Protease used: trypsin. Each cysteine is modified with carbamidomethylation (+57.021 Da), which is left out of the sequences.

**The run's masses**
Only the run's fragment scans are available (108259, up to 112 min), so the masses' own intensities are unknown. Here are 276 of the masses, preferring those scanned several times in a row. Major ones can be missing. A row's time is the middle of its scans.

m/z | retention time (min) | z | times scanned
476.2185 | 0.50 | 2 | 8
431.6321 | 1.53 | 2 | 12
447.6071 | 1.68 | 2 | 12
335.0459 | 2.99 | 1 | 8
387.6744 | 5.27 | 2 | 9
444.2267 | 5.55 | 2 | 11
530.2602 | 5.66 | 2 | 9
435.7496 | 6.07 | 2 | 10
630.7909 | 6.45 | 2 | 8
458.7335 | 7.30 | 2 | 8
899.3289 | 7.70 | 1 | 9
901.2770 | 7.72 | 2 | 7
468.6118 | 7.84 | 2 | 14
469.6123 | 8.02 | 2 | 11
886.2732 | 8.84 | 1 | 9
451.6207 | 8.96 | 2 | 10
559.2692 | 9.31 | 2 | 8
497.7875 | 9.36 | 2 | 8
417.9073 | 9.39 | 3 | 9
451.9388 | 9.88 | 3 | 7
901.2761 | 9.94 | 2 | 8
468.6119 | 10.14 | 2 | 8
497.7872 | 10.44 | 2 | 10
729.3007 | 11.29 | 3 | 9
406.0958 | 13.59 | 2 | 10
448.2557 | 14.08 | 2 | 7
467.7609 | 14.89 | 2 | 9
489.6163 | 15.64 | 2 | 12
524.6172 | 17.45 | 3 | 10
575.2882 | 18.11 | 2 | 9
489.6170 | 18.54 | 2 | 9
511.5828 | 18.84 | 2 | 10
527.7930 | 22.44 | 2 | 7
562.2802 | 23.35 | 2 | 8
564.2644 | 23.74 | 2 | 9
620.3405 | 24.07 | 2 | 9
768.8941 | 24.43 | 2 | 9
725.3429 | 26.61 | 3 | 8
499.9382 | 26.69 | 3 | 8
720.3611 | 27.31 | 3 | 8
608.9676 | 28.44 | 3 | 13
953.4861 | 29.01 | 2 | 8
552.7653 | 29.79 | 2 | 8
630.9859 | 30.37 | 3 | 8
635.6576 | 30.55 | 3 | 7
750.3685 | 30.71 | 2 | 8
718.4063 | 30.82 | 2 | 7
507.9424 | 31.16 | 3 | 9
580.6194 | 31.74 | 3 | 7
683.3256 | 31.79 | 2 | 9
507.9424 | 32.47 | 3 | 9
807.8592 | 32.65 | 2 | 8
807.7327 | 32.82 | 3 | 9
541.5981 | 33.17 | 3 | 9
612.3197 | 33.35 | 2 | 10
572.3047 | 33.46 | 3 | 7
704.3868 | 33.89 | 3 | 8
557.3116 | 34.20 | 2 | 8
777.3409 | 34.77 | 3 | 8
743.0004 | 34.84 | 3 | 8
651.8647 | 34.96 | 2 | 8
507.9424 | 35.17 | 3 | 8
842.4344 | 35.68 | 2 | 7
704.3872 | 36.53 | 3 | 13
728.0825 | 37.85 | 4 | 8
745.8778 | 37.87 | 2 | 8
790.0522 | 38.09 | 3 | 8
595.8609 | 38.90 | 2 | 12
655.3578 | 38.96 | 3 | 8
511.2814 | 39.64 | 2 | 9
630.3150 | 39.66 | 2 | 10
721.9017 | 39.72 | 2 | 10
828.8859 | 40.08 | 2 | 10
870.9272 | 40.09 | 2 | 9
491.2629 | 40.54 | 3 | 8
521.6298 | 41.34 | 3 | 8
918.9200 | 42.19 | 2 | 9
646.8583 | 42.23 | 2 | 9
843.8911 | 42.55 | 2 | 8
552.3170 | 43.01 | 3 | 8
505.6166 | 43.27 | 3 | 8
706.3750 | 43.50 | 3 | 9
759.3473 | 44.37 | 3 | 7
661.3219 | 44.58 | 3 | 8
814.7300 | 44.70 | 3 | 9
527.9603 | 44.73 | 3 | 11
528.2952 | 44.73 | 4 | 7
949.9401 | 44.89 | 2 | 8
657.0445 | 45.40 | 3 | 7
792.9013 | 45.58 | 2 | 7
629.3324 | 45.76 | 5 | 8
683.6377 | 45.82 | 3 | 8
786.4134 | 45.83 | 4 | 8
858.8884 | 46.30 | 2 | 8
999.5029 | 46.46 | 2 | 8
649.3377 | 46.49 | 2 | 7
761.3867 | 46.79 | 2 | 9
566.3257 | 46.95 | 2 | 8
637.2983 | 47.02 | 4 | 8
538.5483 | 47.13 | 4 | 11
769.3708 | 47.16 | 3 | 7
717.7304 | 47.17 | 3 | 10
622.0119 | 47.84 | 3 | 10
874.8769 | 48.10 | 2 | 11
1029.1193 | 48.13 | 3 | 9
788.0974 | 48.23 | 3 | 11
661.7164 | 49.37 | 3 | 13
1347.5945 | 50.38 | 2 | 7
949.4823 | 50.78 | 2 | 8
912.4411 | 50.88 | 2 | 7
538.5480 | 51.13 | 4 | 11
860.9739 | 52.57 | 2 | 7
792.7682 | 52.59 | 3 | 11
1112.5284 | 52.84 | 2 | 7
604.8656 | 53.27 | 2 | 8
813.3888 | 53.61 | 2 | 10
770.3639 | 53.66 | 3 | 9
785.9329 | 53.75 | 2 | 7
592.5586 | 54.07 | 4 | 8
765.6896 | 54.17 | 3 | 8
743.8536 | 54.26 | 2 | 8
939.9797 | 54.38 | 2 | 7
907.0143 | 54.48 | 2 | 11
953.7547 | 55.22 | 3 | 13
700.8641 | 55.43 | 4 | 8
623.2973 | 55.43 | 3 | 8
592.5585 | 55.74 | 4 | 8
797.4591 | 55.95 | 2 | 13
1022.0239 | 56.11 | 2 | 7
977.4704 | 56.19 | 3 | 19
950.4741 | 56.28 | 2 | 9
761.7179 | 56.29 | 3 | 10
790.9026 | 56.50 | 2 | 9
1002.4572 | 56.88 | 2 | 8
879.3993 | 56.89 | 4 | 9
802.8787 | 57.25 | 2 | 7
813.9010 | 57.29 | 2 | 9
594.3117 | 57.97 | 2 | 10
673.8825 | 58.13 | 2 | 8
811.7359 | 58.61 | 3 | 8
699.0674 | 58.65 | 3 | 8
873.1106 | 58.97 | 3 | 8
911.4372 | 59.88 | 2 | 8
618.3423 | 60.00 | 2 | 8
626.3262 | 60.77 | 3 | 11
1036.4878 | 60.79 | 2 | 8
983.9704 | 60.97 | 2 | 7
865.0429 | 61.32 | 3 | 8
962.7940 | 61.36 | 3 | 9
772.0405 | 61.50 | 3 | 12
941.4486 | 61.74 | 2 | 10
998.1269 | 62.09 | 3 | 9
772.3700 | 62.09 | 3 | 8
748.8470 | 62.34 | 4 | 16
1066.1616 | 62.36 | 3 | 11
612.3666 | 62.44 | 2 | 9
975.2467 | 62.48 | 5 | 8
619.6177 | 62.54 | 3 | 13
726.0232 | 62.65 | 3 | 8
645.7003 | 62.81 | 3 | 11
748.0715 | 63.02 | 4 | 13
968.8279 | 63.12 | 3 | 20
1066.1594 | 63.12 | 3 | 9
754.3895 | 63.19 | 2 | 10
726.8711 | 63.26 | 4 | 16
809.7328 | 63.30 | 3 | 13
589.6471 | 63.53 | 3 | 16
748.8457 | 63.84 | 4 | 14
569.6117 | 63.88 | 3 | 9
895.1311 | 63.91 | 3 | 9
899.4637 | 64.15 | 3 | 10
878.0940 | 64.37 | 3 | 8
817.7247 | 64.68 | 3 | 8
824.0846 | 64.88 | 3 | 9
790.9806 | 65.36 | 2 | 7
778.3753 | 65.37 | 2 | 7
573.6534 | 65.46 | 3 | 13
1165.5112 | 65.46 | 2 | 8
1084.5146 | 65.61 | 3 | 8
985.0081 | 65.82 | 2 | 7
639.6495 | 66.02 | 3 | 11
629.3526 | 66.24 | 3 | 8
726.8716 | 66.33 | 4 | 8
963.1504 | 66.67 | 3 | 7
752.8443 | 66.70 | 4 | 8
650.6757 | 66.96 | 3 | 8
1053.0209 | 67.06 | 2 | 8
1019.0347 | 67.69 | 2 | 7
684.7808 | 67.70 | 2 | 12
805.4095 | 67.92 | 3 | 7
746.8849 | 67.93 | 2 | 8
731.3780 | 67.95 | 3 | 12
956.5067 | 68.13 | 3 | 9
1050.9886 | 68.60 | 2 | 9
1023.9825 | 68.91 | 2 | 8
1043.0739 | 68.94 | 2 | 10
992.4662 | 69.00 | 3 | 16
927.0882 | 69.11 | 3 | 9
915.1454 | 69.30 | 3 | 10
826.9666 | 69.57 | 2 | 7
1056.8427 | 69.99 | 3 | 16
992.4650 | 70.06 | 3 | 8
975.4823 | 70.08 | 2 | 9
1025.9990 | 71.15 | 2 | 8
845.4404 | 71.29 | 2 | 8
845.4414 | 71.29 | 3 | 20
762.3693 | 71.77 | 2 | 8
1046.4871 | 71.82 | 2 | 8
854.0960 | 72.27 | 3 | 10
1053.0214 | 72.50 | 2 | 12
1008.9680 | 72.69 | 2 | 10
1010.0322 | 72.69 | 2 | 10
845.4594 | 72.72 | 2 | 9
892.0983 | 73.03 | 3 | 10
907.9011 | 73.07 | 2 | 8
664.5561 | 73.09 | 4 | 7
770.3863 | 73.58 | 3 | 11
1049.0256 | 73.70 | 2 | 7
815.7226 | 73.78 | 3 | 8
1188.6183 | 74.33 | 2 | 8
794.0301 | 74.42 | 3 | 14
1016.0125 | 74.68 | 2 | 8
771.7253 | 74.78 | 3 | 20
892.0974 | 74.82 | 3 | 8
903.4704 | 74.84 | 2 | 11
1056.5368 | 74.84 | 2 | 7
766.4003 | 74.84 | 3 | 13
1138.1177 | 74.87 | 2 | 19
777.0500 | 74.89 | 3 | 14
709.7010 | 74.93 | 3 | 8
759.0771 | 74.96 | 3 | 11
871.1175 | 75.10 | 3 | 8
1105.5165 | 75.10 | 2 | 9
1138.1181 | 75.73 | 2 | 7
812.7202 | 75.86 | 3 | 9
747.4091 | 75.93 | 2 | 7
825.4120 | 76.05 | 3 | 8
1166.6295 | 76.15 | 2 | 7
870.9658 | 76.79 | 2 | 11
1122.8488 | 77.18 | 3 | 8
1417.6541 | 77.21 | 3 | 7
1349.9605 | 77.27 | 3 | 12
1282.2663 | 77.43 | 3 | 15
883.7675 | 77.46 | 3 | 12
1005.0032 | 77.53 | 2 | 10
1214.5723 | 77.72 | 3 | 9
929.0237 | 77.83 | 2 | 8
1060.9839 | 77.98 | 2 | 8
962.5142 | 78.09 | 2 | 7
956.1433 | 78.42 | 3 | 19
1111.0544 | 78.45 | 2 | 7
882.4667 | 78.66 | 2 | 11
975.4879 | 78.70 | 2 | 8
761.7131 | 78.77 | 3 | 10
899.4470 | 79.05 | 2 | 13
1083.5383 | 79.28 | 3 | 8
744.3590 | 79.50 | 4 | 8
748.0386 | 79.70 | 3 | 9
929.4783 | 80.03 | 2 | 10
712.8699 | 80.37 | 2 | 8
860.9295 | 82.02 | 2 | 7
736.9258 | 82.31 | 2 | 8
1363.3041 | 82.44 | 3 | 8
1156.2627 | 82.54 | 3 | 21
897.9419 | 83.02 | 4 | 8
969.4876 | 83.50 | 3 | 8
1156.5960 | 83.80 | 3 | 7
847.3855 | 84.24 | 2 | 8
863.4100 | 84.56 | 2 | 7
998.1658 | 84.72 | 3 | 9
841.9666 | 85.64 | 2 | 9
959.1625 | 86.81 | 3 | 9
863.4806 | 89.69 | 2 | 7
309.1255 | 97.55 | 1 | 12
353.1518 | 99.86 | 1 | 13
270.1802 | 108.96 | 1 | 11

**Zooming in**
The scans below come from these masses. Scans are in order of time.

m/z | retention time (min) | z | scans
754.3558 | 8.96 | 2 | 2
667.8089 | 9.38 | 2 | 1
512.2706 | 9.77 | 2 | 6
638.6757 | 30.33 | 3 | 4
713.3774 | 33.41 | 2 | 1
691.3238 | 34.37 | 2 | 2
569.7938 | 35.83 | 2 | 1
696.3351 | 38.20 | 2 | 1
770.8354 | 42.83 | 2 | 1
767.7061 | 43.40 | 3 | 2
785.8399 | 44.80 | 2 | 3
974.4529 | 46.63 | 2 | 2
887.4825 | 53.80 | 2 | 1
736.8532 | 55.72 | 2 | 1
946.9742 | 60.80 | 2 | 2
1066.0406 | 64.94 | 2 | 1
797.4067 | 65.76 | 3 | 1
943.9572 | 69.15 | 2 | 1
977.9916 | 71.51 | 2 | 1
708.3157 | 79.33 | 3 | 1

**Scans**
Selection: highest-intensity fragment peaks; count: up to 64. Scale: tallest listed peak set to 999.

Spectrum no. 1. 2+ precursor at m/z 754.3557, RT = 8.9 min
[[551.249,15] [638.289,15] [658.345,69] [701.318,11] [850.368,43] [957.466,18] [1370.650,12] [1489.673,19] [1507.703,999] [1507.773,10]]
Candidates:
* HVGQESPDPVTDAR | 0.90
Marked peaks:
b5	551.249
b6	638.289
y6	658.345
b8	850.368
y9	957.466
y13	1370.650
prec	1507.703

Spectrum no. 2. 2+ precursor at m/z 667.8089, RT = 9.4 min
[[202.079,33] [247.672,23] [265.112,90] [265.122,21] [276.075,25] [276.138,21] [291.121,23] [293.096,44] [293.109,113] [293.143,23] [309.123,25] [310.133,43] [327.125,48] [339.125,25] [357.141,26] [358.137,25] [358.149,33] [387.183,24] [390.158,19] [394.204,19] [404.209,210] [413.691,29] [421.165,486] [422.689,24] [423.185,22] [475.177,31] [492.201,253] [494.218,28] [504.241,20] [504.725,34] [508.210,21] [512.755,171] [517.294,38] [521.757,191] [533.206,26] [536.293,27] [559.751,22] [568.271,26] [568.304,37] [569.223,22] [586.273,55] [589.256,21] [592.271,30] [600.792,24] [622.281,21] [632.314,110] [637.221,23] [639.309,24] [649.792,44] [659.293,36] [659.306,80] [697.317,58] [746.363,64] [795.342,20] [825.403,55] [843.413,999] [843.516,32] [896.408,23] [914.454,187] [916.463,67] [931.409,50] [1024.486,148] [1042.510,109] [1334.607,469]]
Candidates:
* YEQAPNDIQEK | 0.99
Marked peaks:
a2	265.122
b2	293.109
int(PND)	327.125
y3-NH3	387.183
y3	404.209
y7-NH3++	413.691
b3	421.165
b4-NH3	475.177
b4	492.201
y9-H2O++	512.755
y4	517.294
y9++	521.757
int(PNDIQ)	568.271
y10++	586.273
b5	589.256
y5	632.314
prec-NH3++	659.306
y6	746.363
y7-H2O	825.403
y7	843.413
y8	914.454
b8	931.409
y9-H2O	1024.486
y9	1042.510
prec	1334.607

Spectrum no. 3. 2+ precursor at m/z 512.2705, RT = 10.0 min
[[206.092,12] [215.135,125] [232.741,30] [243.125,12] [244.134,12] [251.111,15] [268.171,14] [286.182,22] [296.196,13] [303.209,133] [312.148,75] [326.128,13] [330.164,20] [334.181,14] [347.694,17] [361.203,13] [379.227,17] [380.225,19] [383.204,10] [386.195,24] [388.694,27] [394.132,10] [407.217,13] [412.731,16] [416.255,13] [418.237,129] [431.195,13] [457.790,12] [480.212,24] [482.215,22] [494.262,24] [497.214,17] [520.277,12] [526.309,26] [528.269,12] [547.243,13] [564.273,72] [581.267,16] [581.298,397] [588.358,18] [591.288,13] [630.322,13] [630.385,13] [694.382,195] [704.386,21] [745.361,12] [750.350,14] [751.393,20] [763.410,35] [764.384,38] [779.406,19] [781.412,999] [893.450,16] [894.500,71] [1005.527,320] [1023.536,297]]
Candidates:
* EISIYDKR | 0.98
Marked peaks:
a2	215.135
y2-NH3	286.182
y2	303.209
b3-H2O	312.148
b3	330.164
y5++	347.694
y3	418.237
y4-NH3	564.273
y4	581.298
y5	694.382
y6-H2O	763.410
y6-NH3	764.384
y6	781.412
y7	894.500
prec	1023.536

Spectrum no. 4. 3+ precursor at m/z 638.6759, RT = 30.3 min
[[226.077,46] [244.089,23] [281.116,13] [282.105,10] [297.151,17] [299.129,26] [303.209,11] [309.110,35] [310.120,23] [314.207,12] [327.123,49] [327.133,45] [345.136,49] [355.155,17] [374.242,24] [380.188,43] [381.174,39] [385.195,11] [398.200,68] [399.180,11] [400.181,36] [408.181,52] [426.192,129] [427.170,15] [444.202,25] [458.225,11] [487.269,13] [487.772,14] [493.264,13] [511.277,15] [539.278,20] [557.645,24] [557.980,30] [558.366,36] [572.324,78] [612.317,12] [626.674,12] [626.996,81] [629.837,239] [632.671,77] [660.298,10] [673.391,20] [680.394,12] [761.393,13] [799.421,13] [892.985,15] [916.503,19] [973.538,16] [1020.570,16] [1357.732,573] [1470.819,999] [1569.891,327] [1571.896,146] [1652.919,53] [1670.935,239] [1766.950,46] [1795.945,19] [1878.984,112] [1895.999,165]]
Candidates:
* ENTVIVDGLGDKDAIAKR | 0.99
Marked peaks:
b2-H2O	226.077
b2	244.089
y2	303.209
b3-H2O	327.133
b3	345.136
y3	374.242
b4-H2O	426.192
b4-NH3	427.170
b4	444.202
y9++	487.269
y9++ isotope	487.772
b5-H2O	539.278
y16+++	557.645
y16+++ isotope	557.980
y5	558.366
y11++	572.324
b12-H2O++	612.317
y12++	629.837
prec-H2O+++	632.671
y6	673.391
y17++	892.985
y8	916.503
y9	973.538
y13	1357.732
y14	1470.819
y15	1569.891
y16-H2O	1652.919
y16	1670.935
y17-H2O	1766.950

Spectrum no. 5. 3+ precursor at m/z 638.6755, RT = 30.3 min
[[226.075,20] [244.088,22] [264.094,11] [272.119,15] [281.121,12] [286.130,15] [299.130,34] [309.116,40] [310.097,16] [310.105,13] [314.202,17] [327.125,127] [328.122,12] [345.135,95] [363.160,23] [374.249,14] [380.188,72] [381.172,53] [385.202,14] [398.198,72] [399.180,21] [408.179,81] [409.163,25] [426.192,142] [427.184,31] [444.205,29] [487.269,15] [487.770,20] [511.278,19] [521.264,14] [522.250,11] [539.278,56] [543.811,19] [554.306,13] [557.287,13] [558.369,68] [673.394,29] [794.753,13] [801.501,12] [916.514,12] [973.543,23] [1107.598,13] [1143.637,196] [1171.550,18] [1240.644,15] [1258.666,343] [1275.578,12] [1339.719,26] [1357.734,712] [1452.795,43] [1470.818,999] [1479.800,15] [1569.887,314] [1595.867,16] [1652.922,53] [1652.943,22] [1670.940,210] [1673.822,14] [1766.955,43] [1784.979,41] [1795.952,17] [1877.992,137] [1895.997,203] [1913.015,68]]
Same precursor as scan 4 and at about the same time. Recurring here: that scan's y6, y8, y9, y9++, y13, y14, y15 and y16.
Candidates:
* ENTVIVDGLGDKDAIAKR | 0.99
Marked peaks:
b2	244.088
int(TVI)	314.202
b3-H2O	327.125
b3	345.135
y3	374.249
b4-H2O	426.192
b4-NH3	427.184
b4	444.205
y9++	487.269
b5-H2O	539.278
y10++	543.811
b5	557.287
y5	558.369
y6	673.394
y8	916.514
y9	973.543
y11	1143.637
y12-H2O	1240.644
y12	1258.666
y13-H2O	1339.719
y13	1357.734
y14-H2O	1452.795
y14	1470.818
y15	1569.887
y16-H2O	1652.922
y16	1670.940
y17-H2O	1766.955
y17	1784.979

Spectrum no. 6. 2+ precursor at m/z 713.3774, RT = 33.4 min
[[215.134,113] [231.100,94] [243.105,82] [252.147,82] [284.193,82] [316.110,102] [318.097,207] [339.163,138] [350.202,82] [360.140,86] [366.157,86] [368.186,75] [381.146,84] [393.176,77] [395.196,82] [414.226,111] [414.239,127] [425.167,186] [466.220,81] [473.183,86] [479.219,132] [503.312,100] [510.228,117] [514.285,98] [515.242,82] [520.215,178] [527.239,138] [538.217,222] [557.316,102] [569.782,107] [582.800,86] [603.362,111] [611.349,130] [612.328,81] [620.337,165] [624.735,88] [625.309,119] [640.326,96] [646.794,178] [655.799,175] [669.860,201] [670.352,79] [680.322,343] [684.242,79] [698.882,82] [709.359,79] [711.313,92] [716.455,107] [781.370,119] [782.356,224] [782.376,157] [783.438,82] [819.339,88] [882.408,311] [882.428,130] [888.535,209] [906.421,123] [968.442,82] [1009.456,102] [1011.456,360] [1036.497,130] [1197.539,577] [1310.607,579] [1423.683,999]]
Candidates:
* SPESHATITELLK | 0.90
Marked peaks:
a5	510.228
b5-H2O	520.215
b10++	527.239
b5	538.217
y5	603.362
y11-H2O++	612.328
b12++	640.326
y12++	669.860
y6	716.455
y8	888.535
b9-H2O	906.421

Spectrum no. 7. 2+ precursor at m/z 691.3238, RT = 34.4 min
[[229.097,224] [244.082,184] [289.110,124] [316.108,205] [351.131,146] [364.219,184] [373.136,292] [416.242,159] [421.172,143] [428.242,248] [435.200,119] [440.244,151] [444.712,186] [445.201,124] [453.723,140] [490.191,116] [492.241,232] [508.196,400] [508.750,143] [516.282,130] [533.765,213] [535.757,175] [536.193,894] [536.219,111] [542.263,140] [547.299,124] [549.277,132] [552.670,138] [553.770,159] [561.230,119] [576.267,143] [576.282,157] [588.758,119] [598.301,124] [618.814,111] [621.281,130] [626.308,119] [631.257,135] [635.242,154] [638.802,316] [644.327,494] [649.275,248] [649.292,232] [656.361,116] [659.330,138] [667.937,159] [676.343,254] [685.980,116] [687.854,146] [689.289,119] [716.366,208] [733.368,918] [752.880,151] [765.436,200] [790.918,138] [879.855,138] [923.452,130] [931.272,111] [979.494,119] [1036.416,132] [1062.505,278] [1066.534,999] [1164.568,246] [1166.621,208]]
Candidates:
* DAEGYLGEKVTEA | 0.99
Marked peaks:
b3	316.108
b4	373.136
a5	508.196
y10++	533.765
b5	536.193
y5	547.299
y11++	598.301
a6	621.281
b6-H2O	631.257
b6	649.275
y6-NH3	659.330
y6	676.343
y7	733.368
b10	1062.505
y10	1066.534

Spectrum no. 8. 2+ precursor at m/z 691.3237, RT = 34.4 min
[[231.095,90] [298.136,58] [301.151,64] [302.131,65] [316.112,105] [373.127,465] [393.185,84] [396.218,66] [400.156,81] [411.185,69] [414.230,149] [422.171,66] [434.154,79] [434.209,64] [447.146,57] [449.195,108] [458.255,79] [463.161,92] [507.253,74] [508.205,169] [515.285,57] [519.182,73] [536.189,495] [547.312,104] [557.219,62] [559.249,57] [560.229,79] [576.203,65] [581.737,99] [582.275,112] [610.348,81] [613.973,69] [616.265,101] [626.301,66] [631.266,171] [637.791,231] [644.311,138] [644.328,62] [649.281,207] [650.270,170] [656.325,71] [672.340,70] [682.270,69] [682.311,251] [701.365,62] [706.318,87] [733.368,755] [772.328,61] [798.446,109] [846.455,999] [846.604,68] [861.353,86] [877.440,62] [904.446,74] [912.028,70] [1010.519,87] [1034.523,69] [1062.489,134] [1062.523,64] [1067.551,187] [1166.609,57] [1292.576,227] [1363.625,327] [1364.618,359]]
The same precursor as scan 7 and at about the same time. Recurring here: scan 7's b3, b5, b6, b10, y5 and y7.
Candidates:
* DAEGYLGEKVTEA | 0.99
Marked peaks:
int(TE)	231.095
y3-H2O	302.131
b3	316.112
int(GEKV)	414.230
int(EKVT)	458.255
a5	508.205
b5	536.189
y5	547.312
b11++	582.275
b6-H2O	631.266
b12-H2O++	637.791
b6	649.281
prec-H2O++	682.311
b7	706.318
y7	733.368
y8	846.455
b10	1062.523
b12	1292.576

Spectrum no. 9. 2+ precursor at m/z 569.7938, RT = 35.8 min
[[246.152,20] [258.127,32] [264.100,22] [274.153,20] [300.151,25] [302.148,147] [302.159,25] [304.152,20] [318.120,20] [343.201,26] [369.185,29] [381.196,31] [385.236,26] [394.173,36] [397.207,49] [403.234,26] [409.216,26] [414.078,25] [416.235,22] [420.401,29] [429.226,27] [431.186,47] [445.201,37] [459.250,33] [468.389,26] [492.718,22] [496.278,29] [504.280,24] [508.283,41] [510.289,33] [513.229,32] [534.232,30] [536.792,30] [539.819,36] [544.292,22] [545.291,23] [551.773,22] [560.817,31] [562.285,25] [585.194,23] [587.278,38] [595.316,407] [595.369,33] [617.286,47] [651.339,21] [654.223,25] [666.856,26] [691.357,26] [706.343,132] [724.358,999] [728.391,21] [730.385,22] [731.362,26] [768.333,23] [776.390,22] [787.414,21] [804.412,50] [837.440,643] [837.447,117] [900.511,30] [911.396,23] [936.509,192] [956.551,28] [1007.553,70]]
Candidates:
* MAVIESVYAR | 0.99
Marked peaks:
y2	246.152
a3	274.153
b3	302.148
y3	409.216
y9++	504.280
y4	508.283
y5	595.316
y6-H2O	706.343
y6	724.358
b7	730.385
y7	837.447
y8	936.509
y9	1007.553

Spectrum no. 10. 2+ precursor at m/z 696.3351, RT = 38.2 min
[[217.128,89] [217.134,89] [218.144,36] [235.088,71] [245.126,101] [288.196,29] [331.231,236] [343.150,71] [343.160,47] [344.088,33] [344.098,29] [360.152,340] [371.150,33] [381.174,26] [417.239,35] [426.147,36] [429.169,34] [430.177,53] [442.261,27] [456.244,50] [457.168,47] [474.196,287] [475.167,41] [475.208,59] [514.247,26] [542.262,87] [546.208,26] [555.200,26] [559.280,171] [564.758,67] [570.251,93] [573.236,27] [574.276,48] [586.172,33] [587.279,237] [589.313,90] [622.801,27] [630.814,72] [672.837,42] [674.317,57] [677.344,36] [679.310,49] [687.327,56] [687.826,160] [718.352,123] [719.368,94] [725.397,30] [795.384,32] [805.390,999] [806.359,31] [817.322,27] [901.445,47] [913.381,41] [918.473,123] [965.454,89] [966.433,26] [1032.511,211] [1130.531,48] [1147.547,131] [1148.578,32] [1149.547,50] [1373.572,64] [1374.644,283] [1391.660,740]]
Candidates:
* MLDNLSEEEIAK | 0.99
Marked peaks:
a2	217.134
y2	218.144
b2	245.126
y3	331.231
int(LDN)	343.160
b3	360.152
y4-H2O	442.261
int(LDNL)	456.244
b4-NH3	457.168
b4	474.196
b5-NH3	570.251
y10++	574.276
b5	587.279
y5	589.313
y11++	630.814
b6	674.317
prec-H2O++	687.327
prec-NH3++	687.826
y6	718.352
y7	805.390
y8-NH3	901.445
y8	918.473
y9	1032.511
y10-NH3	1130.531
y10	1147.547
prec	1391.660

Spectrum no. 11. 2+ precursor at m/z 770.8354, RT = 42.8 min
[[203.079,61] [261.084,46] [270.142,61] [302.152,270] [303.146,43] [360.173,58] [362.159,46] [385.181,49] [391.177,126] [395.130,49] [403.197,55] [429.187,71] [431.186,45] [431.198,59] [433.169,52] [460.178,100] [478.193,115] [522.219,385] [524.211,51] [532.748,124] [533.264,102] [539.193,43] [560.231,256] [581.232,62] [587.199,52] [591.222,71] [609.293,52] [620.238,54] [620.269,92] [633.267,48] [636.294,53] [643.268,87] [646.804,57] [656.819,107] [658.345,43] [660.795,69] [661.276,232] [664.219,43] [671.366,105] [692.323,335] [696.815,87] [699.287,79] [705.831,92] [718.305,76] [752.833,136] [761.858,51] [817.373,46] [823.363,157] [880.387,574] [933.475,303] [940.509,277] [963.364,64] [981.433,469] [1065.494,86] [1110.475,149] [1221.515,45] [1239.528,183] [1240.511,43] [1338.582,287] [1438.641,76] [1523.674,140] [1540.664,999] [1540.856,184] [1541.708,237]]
Candidates:
* MAVEETGMGIMEDK | 0.99
Marked peaks:
b3	302.152
y3	391.177
a4	403.197
b4	431.198
y4	522.219
b5	560.231
y11++	620.269
b6-H2O	643.268
y12-H2O++	660.795
b6	661.276
y6	692.323
b7	718.305
y7	823.363
y8	880.387
y9	981.433
y10	1110.475
y11-H2O	1221.515
y11	1239.528
y12	1338.582
prec	1540.664

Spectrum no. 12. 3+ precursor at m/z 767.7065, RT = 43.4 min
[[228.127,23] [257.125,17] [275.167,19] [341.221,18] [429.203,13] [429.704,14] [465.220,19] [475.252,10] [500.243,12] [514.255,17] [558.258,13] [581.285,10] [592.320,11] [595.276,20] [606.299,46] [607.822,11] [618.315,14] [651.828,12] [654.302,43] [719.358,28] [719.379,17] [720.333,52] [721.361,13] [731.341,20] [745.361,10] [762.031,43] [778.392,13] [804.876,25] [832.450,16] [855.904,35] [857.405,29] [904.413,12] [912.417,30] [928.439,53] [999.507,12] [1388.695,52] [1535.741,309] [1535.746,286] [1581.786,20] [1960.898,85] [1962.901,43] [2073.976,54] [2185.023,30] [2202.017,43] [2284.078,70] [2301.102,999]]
Candidates:
* VQLHNTFGEYLAAHNMTQAR | 0.99
Marked peaks:
b3	341.221
y7++	429.203
y7++ isotope	429.704
y4	475.252
y9++	500.243
b5	592.320
b10++	595.276
y5	606.299
b11++	651.828
y17+++	654.302
y6	720.333
y13++	731.341
prec-NH3+++	762.031
y14++	804.876
y7	857.405
y16++	912.417
y8	928.439
b14	1581.786
y17	1960.898
y18	2073.976
y19-NH3	2185.023
y19	2202.017
prec	2301.102

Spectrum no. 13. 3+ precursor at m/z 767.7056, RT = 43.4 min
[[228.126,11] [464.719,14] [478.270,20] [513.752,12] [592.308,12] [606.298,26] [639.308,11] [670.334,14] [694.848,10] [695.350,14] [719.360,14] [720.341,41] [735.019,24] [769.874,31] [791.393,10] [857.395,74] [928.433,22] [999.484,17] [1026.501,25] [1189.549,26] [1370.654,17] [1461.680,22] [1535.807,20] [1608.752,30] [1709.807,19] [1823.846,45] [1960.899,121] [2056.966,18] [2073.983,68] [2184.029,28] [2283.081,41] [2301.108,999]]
Same precursor as scan 12 and at about the same time. Recurring here: that scan's y5, y6, y7, y8, y17 and y18.
Candidates:
* VQLHNTFGEYLAAHNMTQAR | 0.99
Marked peaks:
y8++	464.719
b4	478.270
b9++	513.752
y5	606.298
y6	720.341
b14++	791.393
y7	857.395
y8	928.433
y9	999.484
b9	1026.501
b10	1189.549
y13	1461.680
y14	1608.752
y15	1709.807
y16	1823.846
y17	1960.899
y18-NH3	2056.966
y18	2073.983
y19-H2O	2184.029
prec	2301.108

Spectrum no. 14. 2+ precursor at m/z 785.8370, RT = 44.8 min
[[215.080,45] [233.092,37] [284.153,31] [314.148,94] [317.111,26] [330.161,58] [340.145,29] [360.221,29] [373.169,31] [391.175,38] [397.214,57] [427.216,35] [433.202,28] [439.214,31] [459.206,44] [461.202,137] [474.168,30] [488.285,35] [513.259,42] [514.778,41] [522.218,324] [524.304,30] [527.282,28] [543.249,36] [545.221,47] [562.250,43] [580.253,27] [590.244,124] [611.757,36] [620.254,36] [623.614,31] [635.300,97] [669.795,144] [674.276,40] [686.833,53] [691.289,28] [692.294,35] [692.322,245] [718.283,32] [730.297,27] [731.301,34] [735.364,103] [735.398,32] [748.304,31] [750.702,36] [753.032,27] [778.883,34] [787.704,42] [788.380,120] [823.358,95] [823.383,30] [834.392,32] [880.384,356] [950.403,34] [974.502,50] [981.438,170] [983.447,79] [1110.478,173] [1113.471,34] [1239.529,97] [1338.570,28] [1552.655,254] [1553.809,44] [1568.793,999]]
Candidates: none found

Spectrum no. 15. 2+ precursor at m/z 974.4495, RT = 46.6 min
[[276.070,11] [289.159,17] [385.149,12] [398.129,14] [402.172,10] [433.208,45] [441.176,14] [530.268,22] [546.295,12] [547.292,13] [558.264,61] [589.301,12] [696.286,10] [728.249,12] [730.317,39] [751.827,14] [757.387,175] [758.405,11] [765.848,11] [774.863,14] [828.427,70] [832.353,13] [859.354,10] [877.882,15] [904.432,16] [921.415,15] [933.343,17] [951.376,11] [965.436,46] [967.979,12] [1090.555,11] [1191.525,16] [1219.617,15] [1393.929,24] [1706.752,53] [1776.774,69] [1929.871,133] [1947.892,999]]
Candidates:
* GLACGVGDEGGFAPNLGSNR | 0.90
Marked peaks:
y2	289.159
b4	402.172
y4	433.208
a6	530.268
y5	546.295
b6	558.264
b8	730.317
y7	757.387
y8	828.427
b9	859.354
prec-H2O++	965.436
b13	1191.525
y17	1706.752
prec	1947.892

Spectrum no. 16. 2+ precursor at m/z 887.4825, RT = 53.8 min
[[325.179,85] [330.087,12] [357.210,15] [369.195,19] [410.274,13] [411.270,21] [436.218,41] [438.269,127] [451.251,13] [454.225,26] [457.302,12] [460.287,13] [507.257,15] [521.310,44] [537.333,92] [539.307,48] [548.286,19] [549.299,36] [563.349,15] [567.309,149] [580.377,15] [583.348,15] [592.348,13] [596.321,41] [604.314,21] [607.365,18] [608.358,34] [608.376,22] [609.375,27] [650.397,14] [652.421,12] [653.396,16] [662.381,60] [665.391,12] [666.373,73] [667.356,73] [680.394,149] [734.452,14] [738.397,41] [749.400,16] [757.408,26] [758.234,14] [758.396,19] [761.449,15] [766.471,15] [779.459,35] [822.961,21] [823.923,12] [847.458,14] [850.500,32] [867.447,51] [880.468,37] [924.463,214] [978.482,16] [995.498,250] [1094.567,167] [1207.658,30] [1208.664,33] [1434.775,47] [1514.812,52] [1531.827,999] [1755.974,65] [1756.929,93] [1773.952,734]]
Candidates:
* EIPNLLVAGEAAGGIHGR | 0.99
Marked peaks:
y3	369.195
b4-H2O	436.218
int(IPNL)	438.269
b4	454.225
int(PNLLV)	537.333
y5	539.307
b5-H2O	549.299
b5	567.309
y6	596.321
int(PNLLVA)	608.376
b6-H2O	662.381
y7	667.356
b6	680.394
y8	738.397
y16-H2O++	757.408
b7-H2O	761.449
b7	779.459
y17++	822.961
b8	850.500
y9	867.447
y10	924.463
y11-NH3	978.482
y11	995.498
y12	1094.567
y13	1207.658
y13 isotope	1208.664
y15	1434.775
y16-NH3	1514.812
y16	1531.827
prec	1773.952

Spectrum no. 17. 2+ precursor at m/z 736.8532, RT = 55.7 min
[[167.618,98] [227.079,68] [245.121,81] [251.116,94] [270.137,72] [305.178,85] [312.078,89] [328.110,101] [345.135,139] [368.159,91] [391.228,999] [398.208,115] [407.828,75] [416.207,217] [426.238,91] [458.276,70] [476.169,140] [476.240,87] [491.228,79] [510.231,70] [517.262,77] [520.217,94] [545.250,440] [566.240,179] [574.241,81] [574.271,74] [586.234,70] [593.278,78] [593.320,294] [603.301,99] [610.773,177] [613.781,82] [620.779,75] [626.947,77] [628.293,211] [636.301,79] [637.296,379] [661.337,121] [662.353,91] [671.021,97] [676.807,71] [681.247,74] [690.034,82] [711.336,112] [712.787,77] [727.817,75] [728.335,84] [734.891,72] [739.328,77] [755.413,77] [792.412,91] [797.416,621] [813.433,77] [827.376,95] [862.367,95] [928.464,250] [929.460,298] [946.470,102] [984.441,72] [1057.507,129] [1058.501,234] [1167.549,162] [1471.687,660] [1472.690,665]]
Candidates:
* SISQEMGFTTPFK | 0.99
Marked peaks:
b3-H2O	270.137
int(SQE)	345.135
y3	391.228
b4-H2O	398.208
b4	416.207
b5	545.250
y10++	593.278
y5	593.320
y11-NH3++	628.293
prec-NH3++	728.335
y7	797.416
b8-H2O	862.367
y8	928.464
y9	1057.507
y10-H2O	1167.549
prec	1472.690

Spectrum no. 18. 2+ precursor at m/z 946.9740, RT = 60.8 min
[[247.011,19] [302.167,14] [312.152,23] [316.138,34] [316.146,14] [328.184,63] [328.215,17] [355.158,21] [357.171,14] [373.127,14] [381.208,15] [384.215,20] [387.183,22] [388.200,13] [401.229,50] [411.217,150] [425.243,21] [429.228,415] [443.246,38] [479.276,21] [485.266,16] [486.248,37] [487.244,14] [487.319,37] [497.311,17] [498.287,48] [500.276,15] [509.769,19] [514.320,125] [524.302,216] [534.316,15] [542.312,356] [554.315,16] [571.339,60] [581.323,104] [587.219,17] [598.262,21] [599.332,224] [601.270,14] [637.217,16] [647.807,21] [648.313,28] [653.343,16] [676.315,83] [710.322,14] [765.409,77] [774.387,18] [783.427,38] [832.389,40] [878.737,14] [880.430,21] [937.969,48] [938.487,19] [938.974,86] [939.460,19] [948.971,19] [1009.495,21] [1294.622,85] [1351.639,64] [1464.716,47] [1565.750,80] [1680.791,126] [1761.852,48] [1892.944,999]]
Candidates:
* IVDTIGPSTEDYDNLLK | 0.99
Marked peaks:
int(VDT)	316.146
b3	328.184
int(DTIG)	387.183
b4-H2O	411.217
b4	429.228
y4	487.319
a5	514.320
b5-H2O	524.302
b5	542.312
a6	571.339
b6-H2O	581.323
b6	599.332
y11++	647.807
y11++ isotope	648.313
y12++	676.315
y6	765.409
y14-H2O++	774.387
b8	783.427
y15-NH3++	832.389
y7	880.430
prec-H2O++	937.969
y8	1009.495
y11	1294.622
y12	1351.639
y13	1464.716
y14	1565.750
y15	1680.791
y16-H2O	1761.852
prec	1892.944

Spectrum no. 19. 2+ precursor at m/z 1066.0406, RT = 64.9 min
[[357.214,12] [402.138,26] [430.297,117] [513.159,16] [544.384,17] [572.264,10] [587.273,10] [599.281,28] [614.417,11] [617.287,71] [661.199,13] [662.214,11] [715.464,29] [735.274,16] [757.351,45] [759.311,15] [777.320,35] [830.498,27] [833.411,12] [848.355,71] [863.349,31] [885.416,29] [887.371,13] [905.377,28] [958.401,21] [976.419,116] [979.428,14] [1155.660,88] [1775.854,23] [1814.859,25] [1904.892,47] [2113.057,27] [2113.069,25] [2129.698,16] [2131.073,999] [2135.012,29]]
Candidates:
* LLECTCAGAPDLDTAIIVAK | 0.99
Marked peaks:
y4	430.297
b5-H2O	599.281
y6	614.417
b5	617.287
y7	715.464
b6-H2O	759.311
b6	777.320
y8	830.498
b7	848.355
b8-H2O	887.371
b8	905.377
b9-H2O	958.401
b9	976.419
y11	1155.660
y17	1775.854
b17	1814.859
y18	1904.892

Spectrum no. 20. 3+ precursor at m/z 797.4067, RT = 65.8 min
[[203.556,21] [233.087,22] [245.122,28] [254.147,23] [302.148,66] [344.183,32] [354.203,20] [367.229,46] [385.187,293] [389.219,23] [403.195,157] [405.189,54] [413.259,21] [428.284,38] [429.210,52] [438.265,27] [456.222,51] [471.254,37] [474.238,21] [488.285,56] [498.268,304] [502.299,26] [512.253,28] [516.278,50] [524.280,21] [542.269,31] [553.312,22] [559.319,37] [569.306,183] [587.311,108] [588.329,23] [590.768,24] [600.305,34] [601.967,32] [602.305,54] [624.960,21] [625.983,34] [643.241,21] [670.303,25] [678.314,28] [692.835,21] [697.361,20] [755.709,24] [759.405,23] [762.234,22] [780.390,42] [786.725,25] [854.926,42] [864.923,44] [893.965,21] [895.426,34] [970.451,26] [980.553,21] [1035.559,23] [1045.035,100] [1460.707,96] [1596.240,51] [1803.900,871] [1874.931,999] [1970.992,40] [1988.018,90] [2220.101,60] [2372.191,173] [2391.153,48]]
Candidates:
* GLMTIAPFVANPEENREVFQK | 0.90
Marked peaks:
b3	302.148
b4-H2O	385.187
b4	403.195
a5	488.285
b5-H2O	498.268
b5	516.278
b6-H2O	569.306
b6	587.311
y13++	780.390
y18++	1045.035
y12	1460.707
y15	1803.900
y16	1874.931
y17-NH3	1970.992
y17	1988.018
y19	2220.101

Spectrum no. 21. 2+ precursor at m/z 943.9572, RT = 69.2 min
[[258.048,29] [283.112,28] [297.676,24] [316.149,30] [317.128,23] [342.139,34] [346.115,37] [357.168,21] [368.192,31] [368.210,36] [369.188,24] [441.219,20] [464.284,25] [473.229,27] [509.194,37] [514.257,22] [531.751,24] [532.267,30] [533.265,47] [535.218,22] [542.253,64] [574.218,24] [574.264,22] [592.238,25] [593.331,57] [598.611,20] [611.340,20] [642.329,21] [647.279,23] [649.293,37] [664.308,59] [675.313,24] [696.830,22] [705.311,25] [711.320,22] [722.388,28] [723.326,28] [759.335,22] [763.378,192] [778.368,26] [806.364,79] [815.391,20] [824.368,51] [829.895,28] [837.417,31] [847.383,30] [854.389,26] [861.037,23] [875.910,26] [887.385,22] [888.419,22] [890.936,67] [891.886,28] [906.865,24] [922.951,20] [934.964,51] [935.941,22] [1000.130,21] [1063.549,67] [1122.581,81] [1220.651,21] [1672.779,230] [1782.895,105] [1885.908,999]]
Candidates: unassigned

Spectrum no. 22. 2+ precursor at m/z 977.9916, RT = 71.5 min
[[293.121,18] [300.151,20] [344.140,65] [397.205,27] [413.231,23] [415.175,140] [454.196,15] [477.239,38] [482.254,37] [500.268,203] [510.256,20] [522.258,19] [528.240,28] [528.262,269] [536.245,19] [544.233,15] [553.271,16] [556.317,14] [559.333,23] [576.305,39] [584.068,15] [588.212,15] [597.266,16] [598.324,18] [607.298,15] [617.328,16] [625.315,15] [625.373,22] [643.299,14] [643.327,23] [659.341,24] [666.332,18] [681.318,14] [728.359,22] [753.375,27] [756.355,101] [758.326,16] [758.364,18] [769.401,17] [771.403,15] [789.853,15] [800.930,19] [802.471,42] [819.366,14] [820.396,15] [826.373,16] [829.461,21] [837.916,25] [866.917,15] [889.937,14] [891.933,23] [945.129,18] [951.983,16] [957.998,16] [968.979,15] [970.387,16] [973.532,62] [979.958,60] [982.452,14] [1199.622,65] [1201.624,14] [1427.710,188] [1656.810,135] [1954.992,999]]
Candidates:
* LADDIPMPEPGPYEALVK | 0.90
Marked peaks:
b3	300.151
b4	415.175
a5	500.268
b5-H2O	510.256
b5	528.262
int(PGPYE)	544.233
y5	559.333
b6-H2O	607.298
b6	625.315
a7	728.359
b7	756.355
prec-H2O++	968.979
y9	973.532
b9	982.452
y11	1199.622
y13	1427.710

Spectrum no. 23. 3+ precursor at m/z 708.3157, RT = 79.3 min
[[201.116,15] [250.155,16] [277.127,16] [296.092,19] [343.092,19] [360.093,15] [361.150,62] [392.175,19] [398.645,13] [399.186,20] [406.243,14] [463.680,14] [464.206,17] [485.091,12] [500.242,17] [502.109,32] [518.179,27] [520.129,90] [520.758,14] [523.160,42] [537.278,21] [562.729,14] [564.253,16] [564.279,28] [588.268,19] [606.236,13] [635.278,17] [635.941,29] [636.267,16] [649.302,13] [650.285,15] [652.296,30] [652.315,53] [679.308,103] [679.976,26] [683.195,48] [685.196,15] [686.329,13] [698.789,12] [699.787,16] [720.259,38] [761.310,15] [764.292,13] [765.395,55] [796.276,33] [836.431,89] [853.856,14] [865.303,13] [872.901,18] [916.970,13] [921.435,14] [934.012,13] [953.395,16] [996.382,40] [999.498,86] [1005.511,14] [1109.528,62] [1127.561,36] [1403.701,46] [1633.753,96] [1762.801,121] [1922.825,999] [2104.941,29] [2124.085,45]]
Candidates:
* SLCEDDYLQYALDMMKK | 0.99
Marked peaks:
b3	361.150
y3	406.243
int(CEDD)	520.129
y9++	564.279
y14+++	588.268
y5-NH3	635.278
y5	652.315
y16+++	679.308
b6	720.259
y6	765.395
y7	836.431
b7-H2O	865.303
y14-H2O++	872.901
y15-NH3++	953.395
b8	996.382
y8	999.498
y9-H2O	1109.528
y9	1127.561
y11	1403.701
y13	1633.753
y14	1762.801
y15	1922.825

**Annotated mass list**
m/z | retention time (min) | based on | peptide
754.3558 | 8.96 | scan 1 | HVGQESPDPVTDAR
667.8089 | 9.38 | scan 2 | YEQAPNDIQEK
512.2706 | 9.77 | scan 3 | EISIYDKR
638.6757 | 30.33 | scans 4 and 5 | ENTVIVDGLGDKDAIAKR
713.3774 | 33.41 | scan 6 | SPESHATITELLK
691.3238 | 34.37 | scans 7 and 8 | DAEGYLGEKVTEA
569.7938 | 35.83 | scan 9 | MAVIESVYAR
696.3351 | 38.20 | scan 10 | MLDNLSEEEIAK
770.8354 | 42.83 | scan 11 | MAVEETGMGIMEDK
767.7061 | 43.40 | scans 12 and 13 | VQLHNTFGEYLAAHNMTQAR
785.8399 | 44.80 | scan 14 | unknown
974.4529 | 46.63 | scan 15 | GLACGVGDEGGFAPNLGSNR
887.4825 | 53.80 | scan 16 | EIPNLLVAGEAAGGIHGR
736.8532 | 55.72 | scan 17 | SISQEMGFTTPFK
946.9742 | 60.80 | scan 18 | IVDTIGPSTEDYDNLLK
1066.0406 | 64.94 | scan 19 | LLECTCAGAPDLDTAIIVAK
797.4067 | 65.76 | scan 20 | GLMTIAPFVANPEENREVFQK
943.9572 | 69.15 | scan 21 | unknown
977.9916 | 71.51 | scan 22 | LADDIPMPEPGPYEALVK
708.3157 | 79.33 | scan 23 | SLCEDDYLQYALDMMKK